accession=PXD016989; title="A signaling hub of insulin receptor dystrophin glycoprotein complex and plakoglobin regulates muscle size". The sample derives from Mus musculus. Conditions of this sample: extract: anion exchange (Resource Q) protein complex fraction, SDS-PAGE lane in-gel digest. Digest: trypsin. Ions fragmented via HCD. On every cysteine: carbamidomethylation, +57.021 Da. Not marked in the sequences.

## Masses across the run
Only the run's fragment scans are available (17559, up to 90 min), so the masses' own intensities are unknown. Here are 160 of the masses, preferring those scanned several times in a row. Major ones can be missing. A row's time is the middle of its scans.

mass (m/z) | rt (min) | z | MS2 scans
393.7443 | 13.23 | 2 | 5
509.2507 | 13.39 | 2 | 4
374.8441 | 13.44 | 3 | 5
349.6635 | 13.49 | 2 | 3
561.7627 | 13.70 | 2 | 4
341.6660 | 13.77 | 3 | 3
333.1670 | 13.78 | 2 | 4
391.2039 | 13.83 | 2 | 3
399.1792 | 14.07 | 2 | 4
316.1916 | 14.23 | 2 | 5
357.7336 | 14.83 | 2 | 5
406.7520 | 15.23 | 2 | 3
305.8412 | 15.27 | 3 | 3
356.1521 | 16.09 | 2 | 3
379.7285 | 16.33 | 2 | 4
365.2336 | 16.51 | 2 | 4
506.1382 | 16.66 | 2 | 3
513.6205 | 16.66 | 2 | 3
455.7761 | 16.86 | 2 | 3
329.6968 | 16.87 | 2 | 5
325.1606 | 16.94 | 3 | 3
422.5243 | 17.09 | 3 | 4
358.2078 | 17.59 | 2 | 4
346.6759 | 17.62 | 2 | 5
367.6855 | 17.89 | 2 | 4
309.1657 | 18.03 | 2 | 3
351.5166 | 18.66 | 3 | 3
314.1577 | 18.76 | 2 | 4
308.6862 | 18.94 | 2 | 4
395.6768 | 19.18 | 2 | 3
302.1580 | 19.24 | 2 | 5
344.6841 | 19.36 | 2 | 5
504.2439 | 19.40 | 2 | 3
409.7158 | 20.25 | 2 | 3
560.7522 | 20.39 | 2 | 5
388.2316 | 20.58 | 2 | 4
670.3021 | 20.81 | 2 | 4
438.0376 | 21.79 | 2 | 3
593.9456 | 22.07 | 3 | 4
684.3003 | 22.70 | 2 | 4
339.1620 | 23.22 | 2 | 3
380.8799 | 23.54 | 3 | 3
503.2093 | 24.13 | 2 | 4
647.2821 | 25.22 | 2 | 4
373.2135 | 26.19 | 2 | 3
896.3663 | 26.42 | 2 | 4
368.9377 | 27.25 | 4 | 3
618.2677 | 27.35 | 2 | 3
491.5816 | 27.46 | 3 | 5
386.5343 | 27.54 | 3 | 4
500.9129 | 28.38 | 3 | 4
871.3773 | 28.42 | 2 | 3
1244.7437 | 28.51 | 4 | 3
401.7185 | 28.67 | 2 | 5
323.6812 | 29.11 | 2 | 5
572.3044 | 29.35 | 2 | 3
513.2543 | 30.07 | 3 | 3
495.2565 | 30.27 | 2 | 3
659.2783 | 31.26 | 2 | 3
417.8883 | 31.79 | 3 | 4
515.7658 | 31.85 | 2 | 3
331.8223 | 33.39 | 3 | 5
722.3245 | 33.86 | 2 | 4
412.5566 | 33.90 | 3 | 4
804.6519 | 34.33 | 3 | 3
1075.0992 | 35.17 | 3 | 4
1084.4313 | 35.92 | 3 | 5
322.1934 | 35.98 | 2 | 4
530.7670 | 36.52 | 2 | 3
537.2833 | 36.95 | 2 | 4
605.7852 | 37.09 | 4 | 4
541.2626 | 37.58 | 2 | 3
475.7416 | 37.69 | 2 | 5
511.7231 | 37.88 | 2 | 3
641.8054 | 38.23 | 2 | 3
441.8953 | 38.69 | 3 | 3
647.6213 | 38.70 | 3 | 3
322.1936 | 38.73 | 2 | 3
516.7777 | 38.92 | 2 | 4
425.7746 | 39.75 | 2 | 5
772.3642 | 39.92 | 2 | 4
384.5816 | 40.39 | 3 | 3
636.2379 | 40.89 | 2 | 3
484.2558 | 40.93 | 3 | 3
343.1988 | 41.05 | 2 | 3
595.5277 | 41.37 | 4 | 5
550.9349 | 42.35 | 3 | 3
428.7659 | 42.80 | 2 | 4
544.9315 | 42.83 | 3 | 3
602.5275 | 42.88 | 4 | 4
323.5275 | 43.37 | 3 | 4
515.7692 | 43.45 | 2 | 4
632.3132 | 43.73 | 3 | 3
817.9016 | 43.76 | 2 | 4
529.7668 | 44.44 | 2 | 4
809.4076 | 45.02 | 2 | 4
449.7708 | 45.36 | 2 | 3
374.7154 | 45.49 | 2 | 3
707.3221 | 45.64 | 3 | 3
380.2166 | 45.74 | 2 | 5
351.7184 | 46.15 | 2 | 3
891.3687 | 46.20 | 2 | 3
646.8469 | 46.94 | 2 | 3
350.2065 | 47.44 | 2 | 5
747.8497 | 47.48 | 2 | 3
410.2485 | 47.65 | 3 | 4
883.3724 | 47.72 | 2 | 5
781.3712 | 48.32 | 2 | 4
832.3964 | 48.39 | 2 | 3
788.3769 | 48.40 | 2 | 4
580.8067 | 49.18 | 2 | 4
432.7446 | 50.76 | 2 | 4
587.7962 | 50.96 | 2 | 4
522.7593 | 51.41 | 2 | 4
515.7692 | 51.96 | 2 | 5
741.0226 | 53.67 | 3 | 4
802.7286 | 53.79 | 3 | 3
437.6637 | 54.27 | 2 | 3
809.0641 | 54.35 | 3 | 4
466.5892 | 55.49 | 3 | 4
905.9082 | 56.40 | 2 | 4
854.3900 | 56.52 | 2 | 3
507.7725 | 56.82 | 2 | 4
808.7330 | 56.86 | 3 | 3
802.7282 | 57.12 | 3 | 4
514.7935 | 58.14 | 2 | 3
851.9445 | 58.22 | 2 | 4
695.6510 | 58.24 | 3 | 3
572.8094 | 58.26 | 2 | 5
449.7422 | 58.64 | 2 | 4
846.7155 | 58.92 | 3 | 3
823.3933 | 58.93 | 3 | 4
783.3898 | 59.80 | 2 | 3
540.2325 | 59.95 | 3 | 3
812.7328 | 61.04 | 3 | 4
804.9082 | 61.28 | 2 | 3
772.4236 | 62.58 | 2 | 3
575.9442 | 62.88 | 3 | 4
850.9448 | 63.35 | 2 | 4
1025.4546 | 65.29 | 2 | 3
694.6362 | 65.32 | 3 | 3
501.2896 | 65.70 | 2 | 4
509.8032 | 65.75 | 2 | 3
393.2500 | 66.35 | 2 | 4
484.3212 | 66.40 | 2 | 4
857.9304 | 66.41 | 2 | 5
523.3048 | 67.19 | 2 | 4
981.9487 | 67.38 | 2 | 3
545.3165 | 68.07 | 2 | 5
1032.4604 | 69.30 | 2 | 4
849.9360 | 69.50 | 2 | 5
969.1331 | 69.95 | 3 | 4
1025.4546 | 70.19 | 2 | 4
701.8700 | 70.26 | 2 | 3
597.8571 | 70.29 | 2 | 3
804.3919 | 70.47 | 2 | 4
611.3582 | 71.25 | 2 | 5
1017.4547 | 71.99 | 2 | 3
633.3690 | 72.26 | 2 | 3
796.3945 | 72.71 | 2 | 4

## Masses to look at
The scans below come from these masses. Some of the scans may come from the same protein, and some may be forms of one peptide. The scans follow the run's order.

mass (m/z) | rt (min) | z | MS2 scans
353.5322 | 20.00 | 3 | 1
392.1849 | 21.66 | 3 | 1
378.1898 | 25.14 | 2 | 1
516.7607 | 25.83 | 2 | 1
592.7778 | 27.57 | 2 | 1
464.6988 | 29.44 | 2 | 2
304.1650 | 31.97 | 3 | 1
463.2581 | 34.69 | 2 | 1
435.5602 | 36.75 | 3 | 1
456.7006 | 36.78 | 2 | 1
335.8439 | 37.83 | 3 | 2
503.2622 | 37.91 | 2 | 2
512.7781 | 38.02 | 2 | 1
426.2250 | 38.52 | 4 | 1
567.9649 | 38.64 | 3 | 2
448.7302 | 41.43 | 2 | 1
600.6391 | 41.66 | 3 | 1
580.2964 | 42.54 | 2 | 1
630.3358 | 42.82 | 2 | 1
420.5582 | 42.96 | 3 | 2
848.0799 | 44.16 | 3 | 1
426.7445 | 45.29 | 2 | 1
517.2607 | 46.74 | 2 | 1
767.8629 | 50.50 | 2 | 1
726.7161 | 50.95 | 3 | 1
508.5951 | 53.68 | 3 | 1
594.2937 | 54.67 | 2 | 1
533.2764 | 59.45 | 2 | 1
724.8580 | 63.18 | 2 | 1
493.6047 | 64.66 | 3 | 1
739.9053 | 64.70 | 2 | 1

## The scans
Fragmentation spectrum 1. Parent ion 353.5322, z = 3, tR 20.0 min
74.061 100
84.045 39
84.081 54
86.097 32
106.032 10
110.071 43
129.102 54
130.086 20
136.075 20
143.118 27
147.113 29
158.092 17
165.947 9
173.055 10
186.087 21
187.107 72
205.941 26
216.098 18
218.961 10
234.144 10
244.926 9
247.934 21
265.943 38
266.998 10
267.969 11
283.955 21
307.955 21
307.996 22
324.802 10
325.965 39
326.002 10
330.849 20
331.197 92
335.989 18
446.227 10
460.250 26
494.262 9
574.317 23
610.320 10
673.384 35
Proposed peptide: TNAVVKDPSK
Reliability: firm, 99%
Source protein: Laminin subunit alpha-2 (Lama2, Q60675)
Peak annotations:
m/z 74.061: y1^2
m/z 331.197: y3
m/z 84.081: Imm-K-17
m/z 129.102: y1-18
m/z 673.384: y6
m/z 147.113: y1
m/z 574.317: y5
m/z 130.086: y1-17
m/z 216.098: b2
m/z 446.227: y4
m/z 234.144: y2

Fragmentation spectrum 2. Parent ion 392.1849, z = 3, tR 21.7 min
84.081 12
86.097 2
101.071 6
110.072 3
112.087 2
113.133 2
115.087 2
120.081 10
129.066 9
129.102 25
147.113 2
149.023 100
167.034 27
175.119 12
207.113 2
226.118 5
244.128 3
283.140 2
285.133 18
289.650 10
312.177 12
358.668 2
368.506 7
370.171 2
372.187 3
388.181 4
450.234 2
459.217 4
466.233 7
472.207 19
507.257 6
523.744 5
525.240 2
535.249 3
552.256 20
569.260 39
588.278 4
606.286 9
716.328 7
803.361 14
Proposed peptide: AGDKSFPCHR
Reliability: firm, 99%
Source protein: Kelch-like protein 41 (Klhl41, A2AUC9)
Peak annotations:
m/z 569.260: y4
m/z 552.256: y9^2
m/z 472.207: y3
m/z 285.133: y4^2
m/z 803.361: y6
m/z 84.081: Imm-K-17
m/z 175.119: y1
m/z 312.177: y2
m/z 120.081: Imm-F
m/z 129.066: b2
m/z 606.286: b6
m/z 716.328: y5
m/z 368.506: y9^3
m/z 466.233: y7^2
m/z 101.071: a2
m/z 523.744: y8^2
m/z 459.217: b5
m/z 388.181: internal GDKS
m/z 588.278: b6-18
m/z 110.072: Imm-H
m/z 244.128: internal DK
m/z 372.187: b4
m/z 112.087: Imm-R-17
m/z 358.668: y5^2

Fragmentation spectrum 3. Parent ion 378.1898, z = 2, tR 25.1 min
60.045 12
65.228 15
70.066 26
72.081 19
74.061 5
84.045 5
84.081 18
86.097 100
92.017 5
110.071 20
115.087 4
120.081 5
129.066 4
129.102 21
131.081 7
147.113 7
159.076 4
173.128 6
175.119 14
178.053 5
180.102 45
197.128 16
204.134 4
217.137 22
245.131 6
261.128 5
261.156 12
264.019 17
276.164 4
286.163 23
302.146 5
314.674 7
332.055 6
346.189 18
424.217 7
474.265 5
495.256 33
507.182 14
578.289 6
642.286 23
Proposed peptide: LM(+15.99)AYGGK
Reliability: firm, 99%
Source protein: Laminin subunit alpha-2 (Lama2, Q60675)
Peak annotations:
m/z 86.097: Imm-L/I
m/z 495.256: y5
m/z 642.286: y6
m/z 129.102: y1-18
m/z 346.189: parent-64^2
m/z 84.081: Imm-K-17
m/z 197.128: b2-64
m/z 261.156: y3
m/z 147.113: y1
m/z 424.217: y4
m/z 578.289: y6-64
m/z 261.128: b2
m/z 204.134: y2

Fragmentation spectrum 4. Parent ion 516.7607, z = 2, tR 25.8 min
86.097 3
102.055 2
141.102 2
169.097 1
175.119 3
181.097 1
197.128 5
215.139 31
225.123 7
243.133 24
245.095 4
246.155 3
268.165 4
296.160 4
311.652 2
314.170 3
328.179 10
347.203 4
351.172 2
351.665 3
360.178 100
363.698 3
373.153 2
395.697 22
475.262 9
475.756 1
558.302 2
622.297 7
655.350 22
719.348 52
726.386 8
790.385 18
Proposed peptide: ELAPM(+15.99)QTAR
Reliability: firm, 99%
Source protein: Kelch-like protein 40 (Klhl40, Q9D783)
Peak annotations:
m/z 360.178: y6^2
m/z 719.348: y6
m/z 215.139: a2
m/z 243.133: b2
m/z 655.350: y6-64
m/z 395.697: y7^2
m/z 790.385: y7
m/z 328.179: y6-64^2
m/z 475.262: y4
m/z 726.386: y7-64
m/z 622.297: y5
m/z 225.123: b2-18
m/z 347.203: y3
m/z 245.095: internal PM(+15.99)
m/z 296.160: b3-18
m/z 86.097: Imm-L/I
m/z 314.170: b3
m/z 363.698: y7-64^2
m/z 175.119: y1
m/z 351.665: y6-17^2
m/z 246.155: y2
m/z 311.652: y5^2
m/z 558.302: y5-64
m/z 373.153: internal PM(+15.99)Q
m/z 102.055: a1
m/z 351.172: y6-18^2
m/z 141.102: internal AP-28
m/z 169.097: internal AP

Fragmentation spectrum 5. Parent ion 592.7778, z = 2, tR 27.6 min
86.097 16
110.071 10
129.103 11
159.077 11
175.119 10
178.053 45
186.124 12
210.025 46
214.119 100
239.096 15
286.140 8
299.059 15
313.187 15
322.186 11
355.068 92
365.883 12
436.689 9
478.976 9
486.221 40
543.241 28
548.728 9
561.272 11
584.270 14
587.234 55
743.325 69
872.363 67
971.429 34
Proposed peptide: VNVEGVHCDR
Reliability: firm, 99%
Source protein: Laminin subunit alpha-2 (Lama2, Q60675)
Peak annotations:
m/z 214.119: b2
m/z 743.325: y6
m/z 872.363: y7
m/z 587.234: y4
m/z 486.221: y8^2
m/z 971.429: y8
m/z 543.241: y9^2
m/z 313.187: b3
m/z 186.124: a2
m/z 175.119: y1
m/z 110.071: Imm-H
m/z 436.689: y7^2
m/z 286.140: internal VEG

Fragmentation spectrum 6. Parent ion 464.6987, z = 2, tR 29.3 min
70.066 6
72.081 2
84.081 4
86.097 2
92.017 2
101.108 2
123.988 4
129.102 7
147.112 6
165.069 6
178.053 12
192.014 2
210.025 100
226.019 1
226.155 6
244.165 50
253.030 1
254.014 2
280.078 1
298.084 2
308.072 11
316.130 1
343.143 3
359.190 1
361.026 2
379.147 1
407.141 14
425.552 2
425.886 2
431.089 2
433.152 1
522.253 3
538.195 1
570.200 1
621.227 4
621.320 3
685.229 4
Proposed peptide: M(+15.99)CVYDPK
Reliability: firm, 99%
Source protein: Kelch-like protein 40 (Klhl40, Q9D783)
Peak annotations:
m/z 244.165: y2
m/z 407.141: b3
m/z 308.072: b2
m/z 129.102: y1-18
m/z 226.155: y2-18
m/z 147.112: y1
m/z 70.066: Imm-P
m/z 84.081: Imm-K-17
m/z 685.229: b5
m/z 621.227: b5-64
m/z 621.320: y5
m/z 522.253: y4
m/z 343.143: b3-64
m/z 72.081: Imm-V
m/z 101.108: Imm-K
m/z 570.200: b4
m/z 538.195: internal CVYD
m/z 379.147: a3
m/z 359.190: y3
m/z 280.078: a2

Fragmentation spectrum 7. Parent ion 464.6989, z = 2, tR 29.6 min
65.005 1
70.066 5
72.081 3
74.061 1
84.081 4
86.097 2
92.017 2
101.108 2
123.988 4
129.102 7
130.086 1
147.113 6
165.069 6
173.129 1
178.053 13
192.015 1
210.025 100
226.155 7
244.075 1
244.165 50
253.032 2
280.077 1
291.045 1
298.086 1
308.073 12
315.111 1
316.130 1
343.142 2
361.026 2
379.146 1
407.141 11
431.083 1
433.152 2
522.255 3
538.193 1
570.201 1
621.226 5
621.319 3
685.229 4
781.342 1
The same precursor as scan 6 and at about the same time. The peaks in common include that scan's b2, b3, b4, b5, y1, y2, y4 and y5.
Proposed peptide: M(+15.99)CVYDPK
Reliability: firm, 99%
Source protein: Kelch-like protein 40 (Klhl40, Q9D783)
Peak annotations:
m/z 244.165: y2
m/z 308.073: b2
m/z 407.141: b3
m/z 226.155: y2-18
m/z 129.102: y1-18
m/z 147.113: y1
m/z 70.066: Imm-P
m/z 685.229: b5
m/z 84.081: Imm-K-17
m/z 522.255: y4
m/z 72.081: Imm-V
m/z 621.319: y5
m/z 343.142: b3-64
m/z 101.108: Imm-K
m/z 130.086: y1-17
m/z 570.201: b4
m/z 379.146: a3
m/z 244.075: b2-64
m/z 538.193: internal CVYD
m/z 280.077: a2

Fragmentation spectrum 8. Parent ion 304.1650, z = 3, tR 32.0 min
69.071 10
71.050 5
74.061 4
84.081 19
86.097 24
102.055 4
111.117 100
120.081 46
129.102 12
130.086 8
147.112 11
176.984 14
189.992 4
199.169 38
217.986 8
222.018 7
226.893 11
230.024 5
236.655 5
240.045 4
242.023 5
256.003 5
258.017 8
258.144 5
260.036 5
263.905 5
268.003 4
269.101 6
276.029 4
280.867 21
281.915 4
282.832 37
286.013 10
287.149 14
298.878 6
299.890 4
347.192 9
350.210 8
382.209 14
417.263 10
Proposed peptide: FRLM(+15.99)AEK
Reliability: good, 95%
Source protein: Kelch-like protein 41 (Klhl41, A2AUC9)
Peak annotations:
m/z 120.081: Imm-F
m/z 282.832: parent-64^3
m/z 86.097: Imm-L/I
m/z 84.081: Imm-K-17
m/z 382.209: y6^2
m/z 287.149: b2-17
m/z 129.102: y1-18
m/z 147.112: y1
m/z 417.263: b3
m/z 347.192: y3
m/z 130.086: y1-17
m/z 350.210: y6-64^2
m/z 258.144: y2-18
m/z 102.055: Imm-E
m/z 74.061: y1^2

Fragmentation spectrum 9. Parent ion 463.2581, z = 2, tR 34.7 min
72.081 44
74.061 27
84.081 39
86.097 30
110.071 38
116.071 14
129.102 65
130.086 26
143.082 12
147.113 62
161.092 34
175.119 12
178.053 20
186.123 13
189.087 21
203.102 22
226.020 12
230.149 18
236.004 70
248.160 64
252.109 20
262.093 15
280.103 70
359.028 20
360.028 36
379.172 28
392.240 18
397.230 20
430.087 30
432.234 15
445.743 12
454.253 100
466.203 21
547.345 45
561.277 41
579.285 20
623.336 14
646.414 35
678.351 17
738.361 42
Proposed peptide: (+27.99)-NHVSLVTK
Reliability: good, 90%
Source protein: Kelch-like protein 40 (Klhl40, Q9D783)
Peak annotations:
m/z 454.253: parent-18^2
m/z 280.103: b2
m/z 129.102: y1-18
m/z 248.160: y2
m/z 147.113: y1
m/z 547.345: y5
m/z 72.081: Imm-V
m/z 561.277: b5-18
m/z 84.081: Imm-K-17
m/z 110.071: Imm-H
m/z 646.414: y6
m/z 86.097: Imm-L/I
m/z 379.172: b3
m/z 74.061: Imm-T
m/z 130.086: y1-17
m/z 466.203: b4
m/z 579.285: b5
m/z 252.109: a2
m/z 230.149: y2-18
m/z 392.240: y7^2
m/z 678.351: b6
m/z 262.093: b2-18

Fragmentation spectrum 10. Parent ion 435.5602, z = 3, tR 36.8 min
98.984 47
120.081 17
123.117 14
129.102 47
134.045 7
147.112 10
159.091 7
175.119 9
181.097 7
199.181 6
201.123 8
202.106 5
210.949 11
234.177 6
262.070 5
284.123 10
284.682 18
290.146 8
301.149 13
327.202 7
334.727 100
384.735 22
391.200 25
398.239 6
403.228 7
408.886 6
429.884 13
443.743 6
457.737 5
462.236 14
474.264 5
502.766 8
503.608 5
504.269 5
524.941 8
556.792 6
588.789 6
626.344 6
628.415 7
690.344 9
Proposed peptide: KGDWKDLAPM(+15.99)K
Reliability: firm, 99%
Source protein: Kelch-like protein 41 (Klhl41, A2AUC9)
Peak annotations:
m/z 129.102: y1-18
m/z 391.200: y3
m/z 462.236: y4
m/z 429.884: parent-17^3
m/z 301.149: b3
m/z 147.112: y1
m/z 284.123: b3-17
m/z 690.344: y6
m/z 502.766: y8^2
m/z 327.202: y3-64
m/z 159.091: Imm-W
m/z 588.789: y10^2
m/z 398.239: y4-64
m/z 556.792: y10-64^2
m/z 457.737: b8^2

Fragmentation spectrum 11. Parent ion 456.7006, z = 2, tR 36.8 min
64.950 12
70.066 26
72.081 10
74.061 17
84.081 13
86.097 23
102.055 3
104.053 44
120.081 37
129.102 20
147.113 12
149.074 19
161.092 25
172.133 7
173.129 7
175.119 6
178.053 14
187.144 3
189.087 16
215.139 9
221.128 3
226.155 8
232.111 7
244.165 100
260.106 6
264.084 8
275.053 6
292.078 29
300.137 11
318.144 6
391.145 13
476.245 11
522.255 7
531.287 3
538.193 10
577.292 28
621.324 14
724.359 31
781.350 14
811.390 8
Relative to scan 6, the neutral mass is about 16.00 Da lighter. Recurring here: that scan's y1, y2, y4 and y5. Moved by the same mass: that scan's b2 to 292.078, b3 to 391.145.
Proposed peptide: MCVYDPK
Reliability: firm, 99%
Source protein: Kelch-like protein 40 (Klhl40, Q9D783)
Peak annotations:
m/z 244.165: y2
m/z 104.053: Imm-M
m/z 292.078: b2
m/z 70.066: Imm-P
m/z 129.102: y1-18
m/z 621.324: y5
m/z 781.350: y6
m/z 84.081: Imm-K-17
m/z 391.145: b3
m/z 147.113: y1
m/z 72.081: Imm-V
m/z 538.193: internal CVYD
m/z 226.155: y2-18
m/z 264.084: a2
m/z 522.255: y4
m/z 232.111: internal CV-28
m/z 260.106: internal CV

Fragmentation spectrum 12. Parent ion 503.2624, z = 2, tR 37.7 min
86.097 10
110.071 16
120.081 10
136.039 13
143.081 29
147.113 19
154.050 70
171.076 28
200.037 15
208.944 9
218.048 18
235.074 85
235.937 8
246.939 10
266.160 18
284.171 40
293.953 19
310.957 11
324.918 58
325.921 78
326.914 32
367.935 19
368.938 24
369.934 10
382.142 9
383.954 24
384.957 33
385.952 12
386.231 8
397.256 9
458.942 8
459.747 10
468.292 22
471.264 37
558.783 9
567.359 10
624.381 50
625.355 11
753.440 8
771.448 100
Proposed peptide: SM(+15.99)FGVAIHK
Reliability: firm, 99%
Source protein: Kelch-like protein 41 (Klhl41, A2AUC9)
Peak annotations:
m/z 771.448: y7
m/z 235.074: b2
m/z 624.381: y6
m/z 284.171: y2
m/z 471.264: parent-64^2
m/z 171.076: b2-64
m/z 468.292: y4
m/z 147.113: y1
m/z 266.160: y2-18
m/z 110.071: Imm-H
m/z 459.747: y8^2
m/z 120.081: Imm-F
m/z 567.359: y5
m/z 86.097: Imm-L/I
m/z 397.256: y3
m/z 382.142: b3
m/z 386.231: y7^2

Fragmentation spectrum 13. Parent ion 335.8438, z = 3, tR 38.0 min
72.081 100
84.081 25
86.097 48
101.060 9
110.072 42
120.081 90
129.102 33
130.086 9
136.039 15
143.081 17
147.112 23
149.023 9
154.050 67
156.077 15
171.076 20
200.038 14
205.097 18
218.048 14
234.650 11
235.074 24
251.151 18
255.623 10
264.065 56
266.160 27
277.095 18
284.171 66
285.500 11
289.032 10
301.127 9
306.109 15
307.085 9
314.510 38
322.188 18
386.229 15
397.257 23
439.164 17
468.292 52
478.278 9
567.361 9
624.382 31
Same neutral mass as scan 12, at another charge and at about the same time. Recurring here: scan 12's b2, y1, y2, y3, y4, y5, y6 and y7^2.
Proposed peptide: SM(+15.99)FGVAIHK
Reliability: firm, 99%
Source protein: Kelch-like protein 41 (Klhl41, A2AUC9)
Peak annotations:
m/z 72.081: Imm-V
m/z 120.081: Imm-F
m/z 284.171: y2
m/z 468.292: y4
m/z 86.097: Imm-L/I
m/z 110.072: Imm-H
m/z 314.510: parent-64^3
m/z 129.102: y1-18
m/z 624.382: y6
m/z 266.160: y2-18
m/z 84.081: Imm-K-17
m/z 235.074: b2
m/z 397.257: y3
m/z 147.112: y1
m/z 171.076: b2-64
m/z 205.097: internal FG
m/z 322.188: internal AIH
m/z 251.151: internal IH
m/z 439.164: b4
m/z 386.229: y7^2
m/z 234.650: y4^2
m/z 567.361: y5
m/z 130.086: y1-17

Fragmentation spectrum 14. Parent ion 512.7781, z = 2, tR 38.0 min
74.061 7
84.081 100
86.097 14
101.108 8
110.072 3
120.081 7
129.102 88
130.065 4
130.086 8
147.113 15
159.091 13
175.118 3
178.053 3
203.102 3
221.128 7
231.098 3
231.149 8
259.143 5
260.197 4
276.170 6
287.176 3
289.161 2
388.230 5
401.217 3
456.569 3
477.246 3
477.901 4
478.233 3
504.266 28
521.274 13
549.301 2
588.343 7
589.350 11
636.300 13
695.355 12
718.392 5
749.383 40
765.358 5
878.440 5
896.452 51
Proposed peptide: KFIDCTLK
Reliability: firm, 99%
Source protein: Kelch-like protein 41 (Klhl41, A2AUC9)
Peak annotations:
m/z 84.081: Imm-K-17
m/z 129.102: y1-18
m/z 896.452: y7
m/z 749.383: y6
m/z 504.266: parent-17^2
m/z 147.113: y1
m/z 86.097: Imm-L/I
m/z 636.300: y5
m/z 521.274: y4
m/z 130.086: y1-17
m/z 101.108: a1
m/z 120.081: Imm-F
m/z 74.061: Imm-T
m/z 276.170: b2
m/z 765.358: b6
m/z 878.440: b7
m/z 259.143: b2-17
m/z 260.197: y2

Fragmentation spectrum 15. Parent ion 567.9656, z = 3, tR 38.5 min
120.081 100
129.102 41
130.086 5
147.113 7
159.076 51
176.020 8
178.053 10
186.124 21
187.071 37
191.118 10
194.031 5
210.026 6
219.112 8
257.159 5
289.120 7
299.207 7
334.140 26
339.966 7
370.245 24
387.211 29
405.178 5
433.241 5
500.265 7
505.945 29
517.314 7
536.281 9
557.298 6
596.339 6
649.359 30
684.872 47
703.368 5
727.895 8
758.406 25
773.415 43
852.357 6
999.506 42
Proposed peptide: DAFAGKLPEPSKNAEK
Reliability: good, 90%
Source protein: Kelch-like protein 41 (Klhl41, A2AUC9)
Peak annotations:
m/z 120.081: Imm-F
m/z 159.076: a2
m/z 684.872: y13^2
m/z 773.415: y7
m/z 999.506: y9
m/z 129.102: y1-18
m/z 187.071: b2
m/z 649.359: y12^2
m/z 505.945: y14^3
m/z 387.211: y7^2
m/z 334.140: b3
m/z 758.406: y14^2
m/z 370.245: internal AGKL
m/z 186.124: internal GK
m/z 191.118: internal AF-28
m/z 219.112: internal AF
m/z 147.113: y1
m/z 500.265: y9^2
m/z 299.207: internal GKL
m/z 703.368: b7
m/z 257.159: internal AGK
m/z 130.086: y1-17
m/z 405.178: b4

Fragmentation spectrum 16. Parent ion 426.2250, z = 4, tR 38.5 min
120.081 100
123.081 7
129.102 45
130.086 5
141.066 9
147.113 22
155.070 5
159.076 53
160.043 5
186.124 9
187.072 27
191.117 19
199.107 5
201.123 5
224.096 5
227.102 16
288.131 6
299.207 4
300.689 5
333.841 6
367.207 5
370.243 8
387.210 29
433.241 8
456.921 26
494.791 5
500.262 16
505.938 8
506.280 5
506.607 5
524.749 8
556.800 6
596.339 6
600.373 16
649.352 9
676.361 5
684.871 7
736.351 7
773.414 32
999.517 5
The same neutral mass as scan 15, in a different charge state and at about the same time. The peaks in common include scan 15's y1, y7, y7^2, y9, y9^2, y12^2, y13^2 and y14^3.
Proposed peptide: DAFAGKLPEPSKNAEK
Reliability: firm, 99%
Source protein: Kelch-like protein 41 (Klhl41, A2AUC9)
Peak annotations:
m/z 120.081: Imm-F
m/z 159.076: a2
m/z 129.102: y1-18
m/z 773.414: y7
m/z 387.210: y7^2
m/z 187.072: b2
m/z 456.921: y13^3
m/z 147.113: y1
m/z 227.102: internal PE
m/z 500.262: y9^2
m/z 186.124: internal GK
m/z 649.352: y12^2
m/z 433.241: y12^3
m/z 370.243: internal AGKL
m/z 505.938: y14^3
m/z 684.871: y13^2
m/z 333.841: y9^3
m/z 556.800: y10^2
m/z 676.361: y6
m/z 999.517: y9
m/z 199.107: internal PE-28
m/z 130.086: y1-17
m/z 299.207: internal GKL

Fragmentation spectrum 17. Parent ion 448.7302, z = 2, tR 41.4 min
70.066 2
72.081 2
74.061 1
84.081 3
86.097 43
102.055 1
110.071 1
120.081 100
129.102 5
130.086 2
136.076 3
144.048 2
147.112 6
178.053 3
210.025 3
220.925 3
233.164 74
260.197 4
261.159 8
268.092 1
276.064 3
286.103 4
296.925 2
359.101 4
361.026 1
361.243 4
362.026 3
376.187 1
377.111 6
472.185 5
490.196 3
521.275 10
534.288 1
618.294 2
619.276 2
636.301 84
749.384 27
Against scan 14, this peptide measures about 128.10 Da lighter. The peaks in common include scan 14's y1, y2, y4, y5 and y6.
Proposed peptide: FIDCTLK
Reliability: firm, 99%
Source protein: Kelch-like protein 41 (Klhl41, A2AUC9)
Peak annotations:
m/z 120.081: Imm-F
m/z 636.301: y5
m/z 233.164: a2
m/z 86.097: Imm-L/I
m/z 749.384: y6
m/z 521.275: y4
m/z 261.159: b2
m/z 377.111: internal DCT
m/z 147.112: y1
m/z 129.102: y1-18
m/z 260.197: y2
m/z 359.101: internal DCT-18
m/z 361.243: y3
m/z 490.196: internal IDCT
m/z 84.081: Imm-K-17
m/z 276.064: internal DC
m/z 130.086: y1-17
m/z 619.276: y5-17
m/z 618.294: y5-18
m/z 74.061: Imm-T
m/z 376.187: b3

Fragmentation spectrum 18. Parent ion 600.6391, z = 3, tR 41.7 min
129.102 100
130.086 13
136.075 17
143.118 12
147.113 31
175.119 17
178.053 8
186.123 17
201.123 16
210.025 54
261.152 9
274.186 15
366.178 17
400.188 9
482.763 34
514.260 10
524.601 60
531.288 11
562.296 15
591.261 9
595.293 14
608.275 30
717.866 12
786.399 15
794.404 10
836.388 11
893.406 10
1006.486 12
Proposed peptide: DLHQNLDGLKQNYNK
Reliability: firm, 99%
Source protein: Laminin subunit alpha-2 (Lama2, Q60675)
Peak annotations:
m/z 129.102: y1-18
m/z 524.601: y13^3
m/z 482.763: y8^2
m/z 147.113: y1
m/z 608.275: b5
m/z 136.075: Imm-Y
m/z 366.178: b3
m/z 201.123: a2
m/z 562.296: y14^3
m/z 786.399: y13^2
m/z 130.086: y1-17
m/z 1006.486: b9
m/z 717.866: y12^2
m/z 836.388: b7
m/z 893.406: b8
m/z 794.404: y6
m/z 591.261: b5-17
m/z 261.152: y2

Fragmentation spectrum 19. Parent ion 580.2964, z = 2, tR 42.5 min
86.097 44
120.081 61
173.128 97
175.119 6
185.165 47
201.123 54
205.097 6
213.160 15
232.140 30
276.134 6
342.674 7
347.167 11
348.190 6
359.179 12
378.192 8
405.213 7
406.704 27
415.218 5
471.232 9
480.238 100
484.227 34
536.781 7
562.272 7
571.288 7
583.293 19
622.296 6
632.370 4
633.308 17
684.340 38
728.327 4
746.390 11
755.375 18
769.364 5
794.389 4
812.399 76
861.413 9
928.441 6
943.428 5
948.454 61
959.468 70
Proposed peptide: SLFGATVHDGR
Reliability: firm, 99%
Source protein: Kelch-like protein 40 (Klhl40, Q9D783)
Peak annotations:
m/z 480.238: y9^2
m/z 173.128: a2
m/z 812.399: y8
m/z 959.468: y9
m/z 120.081: Imm-F
m/z 201.123: b2
m/z 86.097: Imm-L/I
m/z 684.340: y6
m/z 484.227: y4
m/z 232.140: y2
m/z 406.704: y8^2
m/z 583.293: y5
m/z 755.375: y7
m/z 347.167: y3
m/z 471.232: y9-18^2
m/z 378.192: y7^2
m/z 405.213: b4
m/z 571.288: parent-18^2
m/z 536.781: y10^2
m/z 342.674: y6^2
m/z 205.097: internal FG
m/z 348.190: b3
m/z 175.119: y1
m/z 276.134: internal FGA
m/z 794.389: y8-18

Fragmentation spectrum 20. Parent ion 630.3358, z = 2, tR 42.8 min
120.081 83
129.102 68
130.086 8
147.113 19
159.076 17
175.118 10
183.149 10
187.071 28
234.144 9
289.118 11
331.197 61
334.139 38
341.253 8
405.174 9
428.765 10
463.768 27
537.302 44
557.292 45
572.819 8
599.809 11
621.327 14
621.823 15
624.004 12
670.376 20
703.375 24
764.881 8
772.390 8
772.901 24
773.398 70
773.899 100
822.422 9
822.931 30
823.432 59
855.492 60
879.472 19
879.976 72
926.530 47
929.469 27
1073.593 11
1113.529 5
Compared with scan 16, the neutral mass is about 442.21 Da lighter. The peaks in common include that scan's b2 and y1. Moved by the same mass, divided by the ion's charge: that scan's y6 to 234.144 (y2 here), y7 to 331.197 (y3 here), y9 to 557.292 (y5 here), y13^2 to 463.768 (y9^2 here).
Proposed peptide: DAFAGKLPEPSK
Reliability: firm, 99%
Source protein: Kelch-like protein 41 (Klhl41, A2AUC9)
Peak annotations:
m/z 120.081: Imm-F
m/z 129.102: y1-18
m/z 331.197: y3
m/z 855.492: y8
m/z 926.530: y9
m/z 557.292: y5
m/z 537.302: y10^2
m/z 334.139: b3
m/z 187.071: b2
m/z 463.768: y9^2
m/z 929.469: b9
m/z 703.375: b7
m/z 670.376: y6
m/z 147.113: y1
m/z 159.076: a2
m/z 621.823: parent-17^2
m/z 621.327: parent-18^2
m/z 1073.593: y10
m/z 405.174: b4
m/z 234.144: y2
m/z 572.819: y11^2
m/z 130.086: y1-17

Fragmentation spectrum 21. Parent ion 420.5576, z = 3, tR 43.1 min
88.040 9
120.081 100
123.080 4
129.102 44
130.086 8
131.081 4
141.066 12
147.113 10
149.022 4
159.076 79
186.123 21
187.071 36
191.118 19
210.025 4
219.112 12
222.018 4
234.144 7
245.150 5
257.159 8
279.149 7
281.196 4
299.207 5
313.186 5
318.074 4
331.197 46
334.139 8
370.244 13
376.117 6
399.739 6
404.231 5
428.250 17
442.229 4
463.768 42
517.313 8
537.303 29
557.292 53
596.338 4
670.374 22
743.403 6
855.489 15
The same neutral mass as scan 20, in a different charge state and at about the same time. The peaks in common include scan 20's y1, y2, y3, y5, y6, y8, y9^2 and y10^2.
Proposed peptide: DAFAGKLPEPSK
Reliability: firm, 99%
Source protein: Kelch-like protein 41 (Klhl41, A2AUC9)
Peak annotations:
m/z 120.081: Imm-F
m/z 159.076: a2
m/z 557.292: y5
m/z 331.197: y3
m/z 129.102: y1-18
m/z 463.768: y9^2
m/z 187.071: b2
m/z 537.303: y10^2
m/z 670.374: y6
m/z 186.123: internal GK
m/z 191.118: internal AF-28
m/z 428.250: y8^2
m/z 855.489: y8
m/z 370.244: internal AGKL
m/z 219.112: internal AF
m/z 147.113: y1
m/z 88.040: a1
m/z 257.159: internal AGK
m/z 334.139: b3
m/z 130.086: y1-17
m/z 279.149: y5^2
m/z 234.144: y2
m/z 399.739: y7^2
m/z 404.231: internal FAGK
m/z 313.186: y3-18
m/z 299.207: internal GKL
m/z 442.229: y4-18

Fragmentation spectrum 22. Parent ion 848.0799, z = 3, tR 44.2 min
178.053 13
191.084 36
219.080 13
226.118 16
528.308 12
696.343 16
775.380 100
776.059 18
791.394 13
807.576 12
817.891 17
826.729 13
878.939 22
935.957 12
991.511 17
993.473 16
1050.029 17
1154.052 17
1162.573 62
Proposed peptide: M(+15.99)APQLDNPDSPQQISISNSEARK
Reliability: good, 90%
Source protein: Laminin subunit alpha-2 (Lama2, Q60675)
Peak annotations:
m/z 775.380: y21^3
m/z 1162.573: y21^2
m/z 191.084: a2
m/z 878.939: y16^2
m/z 1154.052: y21-17^2
m/z 1050.029: y19^2
m/z 991.511: y9
m/z 226.118: internal PQ
m/z 993.473: y18^2
m/z 791.394: y7
m/z 219.080: b2
m/z 935.957: y17^2

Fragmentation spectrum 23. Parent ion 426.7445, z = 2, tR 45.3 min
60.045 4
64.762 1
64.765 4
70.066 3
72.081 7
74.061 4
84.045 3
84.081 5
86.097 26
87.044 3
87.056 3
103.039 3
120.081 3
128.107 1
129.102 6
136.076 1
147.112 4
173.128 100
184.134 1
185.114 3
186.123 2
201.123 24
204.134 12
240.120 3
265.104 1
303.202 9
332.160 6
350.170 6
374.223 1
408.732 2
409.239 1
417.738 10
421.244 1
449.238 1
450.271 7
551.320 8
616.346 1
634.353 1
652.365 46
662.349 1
Proposed peptide: TVTFLSGK
Reliability: good, 95%
Source protein: Nuclear receptor subfamily 1 group D member 2 (Nr1d2, Q60674)
Peak annotations:
m/z 173.128: a2
m/z 652.365: y6
m/z 86.097: Imm-L/I
m/z 201.123: b2
m/z 204.134: y2
m/z 417.738: parent-18^2
m/z 551.320: y5
m/z 72.081: Imm-V
m/z 129.102: y1-18
m/z 84.081: Imm-K-17
m/z 60.045: Imm-S
m/z 74.061: a1
m/z 147.112: y1
m/z 120.081: Imm-F
m/z 186.123: y2-18
m/z 634.353: y6-18
m/z 449.238: b4
m/z 421.244: a4

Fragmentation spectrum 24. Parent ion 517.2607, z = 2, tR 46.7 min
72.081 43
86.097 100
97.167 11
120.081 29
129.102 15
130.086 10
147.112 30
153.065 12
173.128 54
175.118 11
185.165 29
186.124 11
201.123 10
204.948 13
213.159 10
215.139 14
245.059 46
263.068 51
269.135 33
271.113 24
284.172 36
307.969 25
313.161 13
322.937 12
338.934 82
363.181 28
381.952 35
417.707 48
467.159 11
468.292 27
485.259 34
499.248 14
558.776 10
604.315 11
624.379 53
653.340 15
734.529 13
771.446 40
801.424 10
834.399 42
Compared with scan 12, the neutral mass is about 28.00 Da heavier. Recurring here: scan 12's y1, y2, y4, y6 and y7. Shifted by that mass: that scan's b2 to 263.068.
Proposed peptide: (+27.99)-SM(+15.99)FGVAIHK
Reliability: fair, 70%
Lower-ranked matches: S(+27.99)M(+15.99)FGVAIHK - speculative, 15%
The peaks do not settle the modification site.
Source protein: Kelch-like protein 41 (Klhl41, A2AUC9)
Peak annotations (best match):
m/z 86.097: Imm-L/I
m/z 624.379: y6
m/z 263.068: b2
m/z 245.059: b2-18
m/z 72.081: Imm-V
m/z 771.446: y7
m/z 284.172: y2
m/z 485.259: parent-64^2
m/z 147.112: y1
m/z 120.081: Imm-F
m/z 468.292: y4
m/z 129.102: y1-18
m/z 467.159: b4
m/z 130.086: y1-17

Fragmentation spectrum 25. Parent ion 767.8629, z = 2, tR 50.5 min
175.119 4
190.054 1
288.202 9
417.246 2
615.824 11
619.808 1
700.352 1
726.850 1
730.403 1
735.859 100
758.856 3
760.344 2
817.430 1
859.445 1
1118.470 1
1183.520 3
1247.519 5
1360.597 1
Proposed peptide: (+42.01)-M(+15.99)DSQRELAEELR
Reliability: firm, 99%
Source protein: Kelch-like protein 41 (Klhl41, A2AUC9)
Peak annotations:
m/z 735.859: parent-64^2
m/z 615.824: y10^2
m/z 288.202: y2
m/z 1247.519: b10
m/z 175.119: y1
m/z 1183.520: b10-64
m/z 758.856: parent-18^2
m/z 417.246: y3
m/z 730.403: y6
m/z 190.054: b1
m/z 859.445: y7
m/z 1360.597: b11
m/z 1118.470: b9

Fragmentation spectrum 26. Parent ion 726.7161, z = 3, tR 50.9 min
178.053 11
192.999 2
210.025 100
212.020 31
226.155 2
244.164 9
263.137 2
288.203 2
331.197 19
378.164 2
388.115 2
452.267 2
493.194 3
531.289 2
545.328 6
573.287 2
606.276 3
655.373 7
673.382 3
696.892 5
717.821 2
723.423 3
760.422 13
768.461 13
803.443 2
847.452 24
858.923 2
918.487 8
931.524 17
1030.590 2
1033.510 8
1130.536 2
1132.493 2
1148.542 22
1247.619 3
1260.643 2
Proposed peptide: VKQEGILYVDDASSQTISPK
Reliability: firm, 99%
Source protein: Laminin subunit alpha-2 (Lama2, Q60675)
Peak annotations:
m/z 847.452: y8
m/z 1148.542: y11
m/z 331.197: y3
m/z 931.524: b8
m/z 760.422: y7
m/z 768.461: b7
m/z 244.164: y2
m/z 918.487: y9
m/z 1033.510: y10
m/z 655.373: b6
m/z 545.328: y5
m/z 1247.619: y12
m/z 673.382: y6
m/z 493.194: internal YVDD
m/z 378.164: internal YVD
m/z 1260.643: b11
m/z 263.137: b5-17^2
m/z 1130.536: y11-18
m/z 1030.590: b9
m/z 858.923: b16-18^2
m/z 226.155: y2-18

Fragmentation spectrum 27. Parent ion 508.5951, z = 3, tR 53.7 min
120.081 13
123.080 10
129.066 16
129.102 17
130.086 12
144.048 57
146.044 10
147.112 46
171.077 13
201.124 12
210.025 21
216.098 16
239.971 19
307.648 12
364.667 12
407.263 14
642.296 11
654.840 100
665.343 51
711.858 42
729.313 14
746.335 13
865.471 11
Proposed peptide: TNSRAESLEEFIK
Reliability: firm, 99%
Source protein: Laminin subunit alpha-2 (Lama2, Q60675)
Peak annotations:
m/z 654.840: y11^2
m/z 665.343: y5
m/z 147.112: y1
m/z 711.858: y12^2
m/z 129.102: y1-18
m/z 216.098: b2
m/z 407.263: y3
m/z 729.313: b7-17
m/z 120.081: Imm-F
m/z 746.335: b7
m/z 201.124: internal SL
m/z 364.667: b7-18^2
m/z 130.086: y1-17
m/z 642.296: b6-17
m/z 865.471: y7

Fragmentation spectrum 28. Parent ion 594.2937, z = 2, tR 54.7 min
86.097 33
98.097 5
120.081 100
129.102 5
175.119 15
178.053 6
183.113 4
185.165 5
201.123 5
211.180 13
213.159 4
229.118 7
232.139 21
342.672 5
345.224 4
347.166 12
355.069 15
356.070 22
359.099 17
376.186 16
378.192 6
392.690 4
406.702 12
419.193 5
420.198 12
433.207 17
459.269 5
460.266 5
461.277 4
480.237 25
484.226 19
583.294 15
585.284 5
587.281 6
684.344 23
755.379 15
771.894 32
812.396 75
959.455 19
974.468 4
Against scan 19, this peptide measures about 27.99 Da heavier. Shared peaks include that scan's y6, y6^2, y7, y7^2, y8, y8^2, y9 and y9^2. Shifted by that mass: that scan's b2 to 229.118, b3 to 376.186, b4 to 433.207.
Proposed peptide: (+27.99)-SLFGATVHDGR
Reliability: fair, 80%
Lower-ranked matches: S(+27.99)LFGATVHDGR - speculative, 10%
The peaks do not settle the modification site.
Source protein: Kelch-like protein 40 (Klhl40, Q9D783)
Peak annotations (best match):
m/z 120.081: Imm-F
m/z 812.396: y8
m/z 86.097: Imm-L/I
m/z 480.237: y9^2
m/z 684.344: y6
m/z 232.139: y2
m/z 484.226: y4
m/z 959.455: y9
m/z 433.207: b4
m/z 376.186: b3
m/z 583.294: y5
m/z 175.119: y1
m/z 755.379: y7
m/z 406.702: y8^2
m/z 347.166: y3
m/z 229.118: b2
m/z 378.192: y7^2
m/z 587.281: b6-18
m/z 201.123: a2
m/z 342.672: y6^2
m/z 585.284: parent-18^2

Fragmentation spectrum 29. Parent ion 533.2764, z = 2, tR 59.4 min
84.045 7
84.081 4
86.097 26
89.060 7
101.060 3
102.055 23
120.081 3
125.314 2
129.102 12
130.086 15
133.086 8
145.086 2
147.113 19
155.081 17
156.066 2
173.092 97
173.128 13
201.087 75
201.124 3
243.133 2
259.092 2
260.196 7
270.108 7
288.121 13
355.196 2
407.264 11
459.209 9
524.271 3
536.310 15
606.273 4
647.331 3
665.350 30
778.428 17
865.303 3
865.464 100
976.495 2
Against scan 27, this peptide measures about 458.23 Da lighter. Shared peaks include scan 27's y1, y3, y5 and y7.
Proposed peptide: AESLEEFIK
Reliability: firm, 99%
Source protein: Laminin subunit alpha-2 (Lama2, Q60675)
Peak annotations:
m/z 865.464: y7
m/z 173.092: a2
m/z 201.087: b2
m/z 665.350: y5
m/z 86.097: Imm-L/I
m/z 102.055: Imm-E
m/z 147.113: y1
m/z 778.428: y6
m/z 536.310: y4
m/z 130.086: y1-17
m/z 173.128: internal SL-28
m/z 288.121: b3
m/z 129.102: y1-18
m/z 407.264: y3
m/z 459.209: internal ESLE
m/z 260.196: y2
m/z 270.108: b3-18
m/z 84.045: Imm-E-18
m/z 84.081: Imm-K-17
m/z 201.124: internal SL
m/z 524.271: parent-18^2
m/z 120.081: Imm-F
m/z 243.133: internal LE
m/z 976.495: y8-18
m/z 259.092: internal EE

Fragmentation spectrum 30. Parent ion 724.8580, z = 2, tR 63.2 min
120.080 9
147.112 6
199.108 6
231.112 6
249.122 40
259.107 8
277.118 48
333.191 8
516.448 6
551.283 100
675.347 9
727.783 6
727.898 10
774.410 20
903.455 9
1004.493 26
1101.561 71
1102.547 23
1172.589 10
Proposed peptide: EFAPTEVNDIWK
Reliability: firm, 99%
Source protein: Kelch-like protein 41 (Klhl41, A2AUC9)
Peak annotations:
m/z 551.283: y9^2
m/z 1101.561: y9
m/z 277.118: b2
m/z 249.122: a2
m/z 1004.493: y8
m/z 774.410: y6
m/z 1172.589: y10
m/z 675.347: y5
m/z 903.455: y7
m/z 120.080: Imm-F
m/z 259.107: b2-18
m/z 333.191: y2
m/z 147.112: y1
m/z 199.108: internal PT

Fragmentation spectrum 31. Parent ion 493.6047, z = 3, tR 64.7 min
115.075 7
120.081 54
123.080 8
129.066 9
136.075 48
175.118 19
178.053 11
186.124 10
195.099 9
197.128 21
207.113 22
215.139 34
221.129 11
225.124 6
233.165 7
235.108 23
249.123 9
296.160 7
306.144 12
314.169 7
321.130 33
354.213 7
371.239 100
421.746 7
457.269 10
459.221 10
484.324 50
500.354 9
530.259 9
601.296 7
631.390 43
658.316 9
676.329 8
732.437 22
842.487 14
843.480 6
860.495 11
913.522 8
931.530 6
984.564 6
Proposed peptide: EIAYAAGATFLPVR
Reliability: firm, 99%
Source protein: Kelch-like protein 40 (Klhl40, Q9D783)
Peak annotations:
m/z 371.239: y3
m/z 120.081: Imm-F
m/z 484.324: y4
m/z 136.075: Imm-Y
m/z 631.390: y5
m/z 215.139: a2
m/z 235.108: internal AY
m/z 207.113: internal AY-28
m/z 732.437: y6
m/z 197.128: internal PV
m/z 175.118: y1
m/z 842.487: y8-18
m/z 306.144: internal AYA
m/z 221.129: internal TF-28
m/z 860.495: y8
m/z 459.221: b4-18
m/z 186.124: y3^2
m/z 457.269: y9-18^2
m/z 129.066: internal AG
m/z 249.123: internal TF
m/z 658.316: b7-18
m/z 530.259: b5-18
m/z 913.522: y9-18
m/z 676.329: b7
m/z 601.296: b6-18
m/z 421.746: y8-18^2
m/z 296.160: b3-18
m/z 314.169: b3
m/z 354.213: y3-17
m/z 225.124: b2-18
m/z 931.530: y9
m/z 984.564: y10-18

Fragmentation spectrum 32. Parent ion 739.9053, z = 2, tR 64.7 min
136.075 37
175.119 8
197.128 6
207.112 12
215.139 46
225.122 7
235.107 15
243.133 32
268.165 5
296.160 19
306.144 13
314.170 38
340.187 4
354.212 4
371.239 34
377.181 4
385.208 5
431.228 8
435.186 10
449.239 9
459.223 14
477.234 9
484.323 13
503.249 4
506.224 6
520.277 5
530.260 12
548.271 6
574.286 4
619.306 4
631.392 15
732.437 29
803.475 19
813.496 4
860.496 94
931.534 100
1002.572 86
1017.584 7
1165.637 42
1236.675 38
Same neutral mass as scan 31, at another charge and at about the same time. Recurring here: that scan's b3, y1, y3, y4, y5, y6, y8 and y9.
Proposed peptide: EIAYAAGATFLPVR
Reliability: firm, 99%
Source protein: Kelch-like protein 40 (Klhl40, Q9D783)
Peak annotations:
m/z 931.534: y9
m/z 860.496: y8
m/z 1002.572: y10
m/z 215.139: a2
m/z 1165.637: y11
m/z 314.170: b3
m/z 1236.675: y12
m/z 136.075: Imm-Y
m/z 371.239: y3
m/z 243.133: b2
m/z 732.437: y6
m/z 296.160: b3-18
m/z 803.475: y7
m/z 631.392: y5
m/z 235.107: internal AY
m/z 459.223: b4-18
m/z 484.323: y4
m/z 306.144: internal AYA
m/z 207.112: internal AY-28
m/z 530.260: b5-18
m/z 477.234: b4
m/z 449.239: a4
m/z 175.119: y1
m/z 225.122: b2-18
m/z 197.128: internal PV
m/z 548.271: b5
m/z 520.277: a5
m/z 354.212: y3-17
m/z 619.306: b6
m/z 377.181: internal AYAA

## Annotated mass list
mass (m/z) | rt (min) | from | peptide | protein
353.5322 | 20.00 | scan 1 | TNAVVKDPSK | Lama2
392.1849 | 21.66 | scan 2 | AGDKSFPCHR | Klhl41
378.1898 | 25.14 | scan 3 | LM(+15.99)AYGGK | Lama2
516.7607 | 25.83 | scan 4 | ELAPM(+15.99)QTAR | Klhl40
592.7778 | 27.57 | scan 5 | VNVEGVHCDR | Lama2
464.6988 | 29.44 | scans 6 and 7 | M(+15.99)CVYDPK | Klhl40
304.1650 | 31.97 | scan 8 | FRLM(+15.99)AEK | Klhl41
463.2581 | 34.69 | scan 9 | (+27.99)-NHVSLVTK | Klhl40
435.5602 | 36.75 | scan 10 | KGDWKDLAPM(+15.99)K | Klhl41
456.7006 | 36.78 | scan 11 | MCVYDPK | Klhl40
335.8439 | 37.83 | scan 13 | SM(+15.99)FGVAIHK | Klhl41
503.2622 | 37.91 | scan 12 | SM(+15.99)FGVAIHK | Klhl41
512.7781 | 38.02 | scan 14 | KFIDCTLK | Klhl41
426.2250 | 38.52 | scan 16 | DAFAGKLPEPSKNAEK | Klhl41
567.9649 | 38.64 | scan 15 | DAFAGKLPEPSKNAEK | Klhl41
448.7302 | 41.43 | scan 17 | FIDCTLK | Klhl41
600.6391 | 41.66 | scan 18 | DLHQNLDGLKQNYNK | Lama2
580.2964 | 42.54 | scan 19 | SLFGATVHDGR | Klhl40
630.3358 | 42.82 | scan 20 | DAFAGKLPEPSK | Klhl41
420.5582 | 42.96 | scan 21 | DAFAGKLPEPSK | Klhl41
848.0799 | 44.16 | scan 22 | M(+15.99)APQLDNPDSPQQISISNSEARK | Lama2
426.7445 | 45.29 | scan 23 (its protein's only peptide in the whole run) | TVTFLSGK | Nr1d2 (rests on one peptide)
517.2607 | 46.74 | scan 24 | (+27.99)-SM(+15.99)FGVAIHK (site uncertain) | Klhl41
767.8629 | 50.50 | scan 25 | (+42.01)-M(+15.99)DSQRELAEELR | Klhl41
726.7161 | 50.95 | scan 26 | VKQEGILYVDDASSQTISPK | Lama2
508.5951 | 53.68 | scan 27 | TNSRAESLEEFIK | Lama2
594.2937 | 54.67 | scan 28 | (+27.99)-SLFGATVHDGR (site uncertain) | Klhl40
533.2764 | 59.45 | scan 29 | AESLEEFIK | Lama2
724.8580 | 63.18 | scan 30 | EFAPTEVNDIWK | Klhl41
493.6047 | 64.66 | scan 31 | EIAYAAGATFLPVR | Klhl40
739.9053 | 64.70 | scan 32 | EIAYAAGATFLPVR | Klhl40

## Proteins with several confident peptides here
- Scans 1, 3, 5, 18, 22, 26, 27 and 29: 8 peptides of Laminin subunit alpha-2 (Lama2, Q60675). These scans cover residues 550-572, 1134-1143, 1242-1248, 1667-1679, 2053-2067, 2075-2084 and 2851-2870 of its 3118 residues.
- Scans 2, 8, 10, 12, 13, 14, 15, 16, 17, 20, 21, 24, 25 and 30: 10 peptides of Kelch-like protein 41 (Klhl41, A2AUC9). These scans cover residues 1-12, 31-48, 224-230, 257-272, 472-482, 486-494 and 559-570 of its 606 residues.
- Scans 4, 6, 7, 9, 11, 19, 28, 31 and 32: 5 peptides of Kelch-like protein 40 (Klhl40, Q9D783). These scans cover residues 350-357, 480-486, 492-511 and 599-612 of its 621 residues.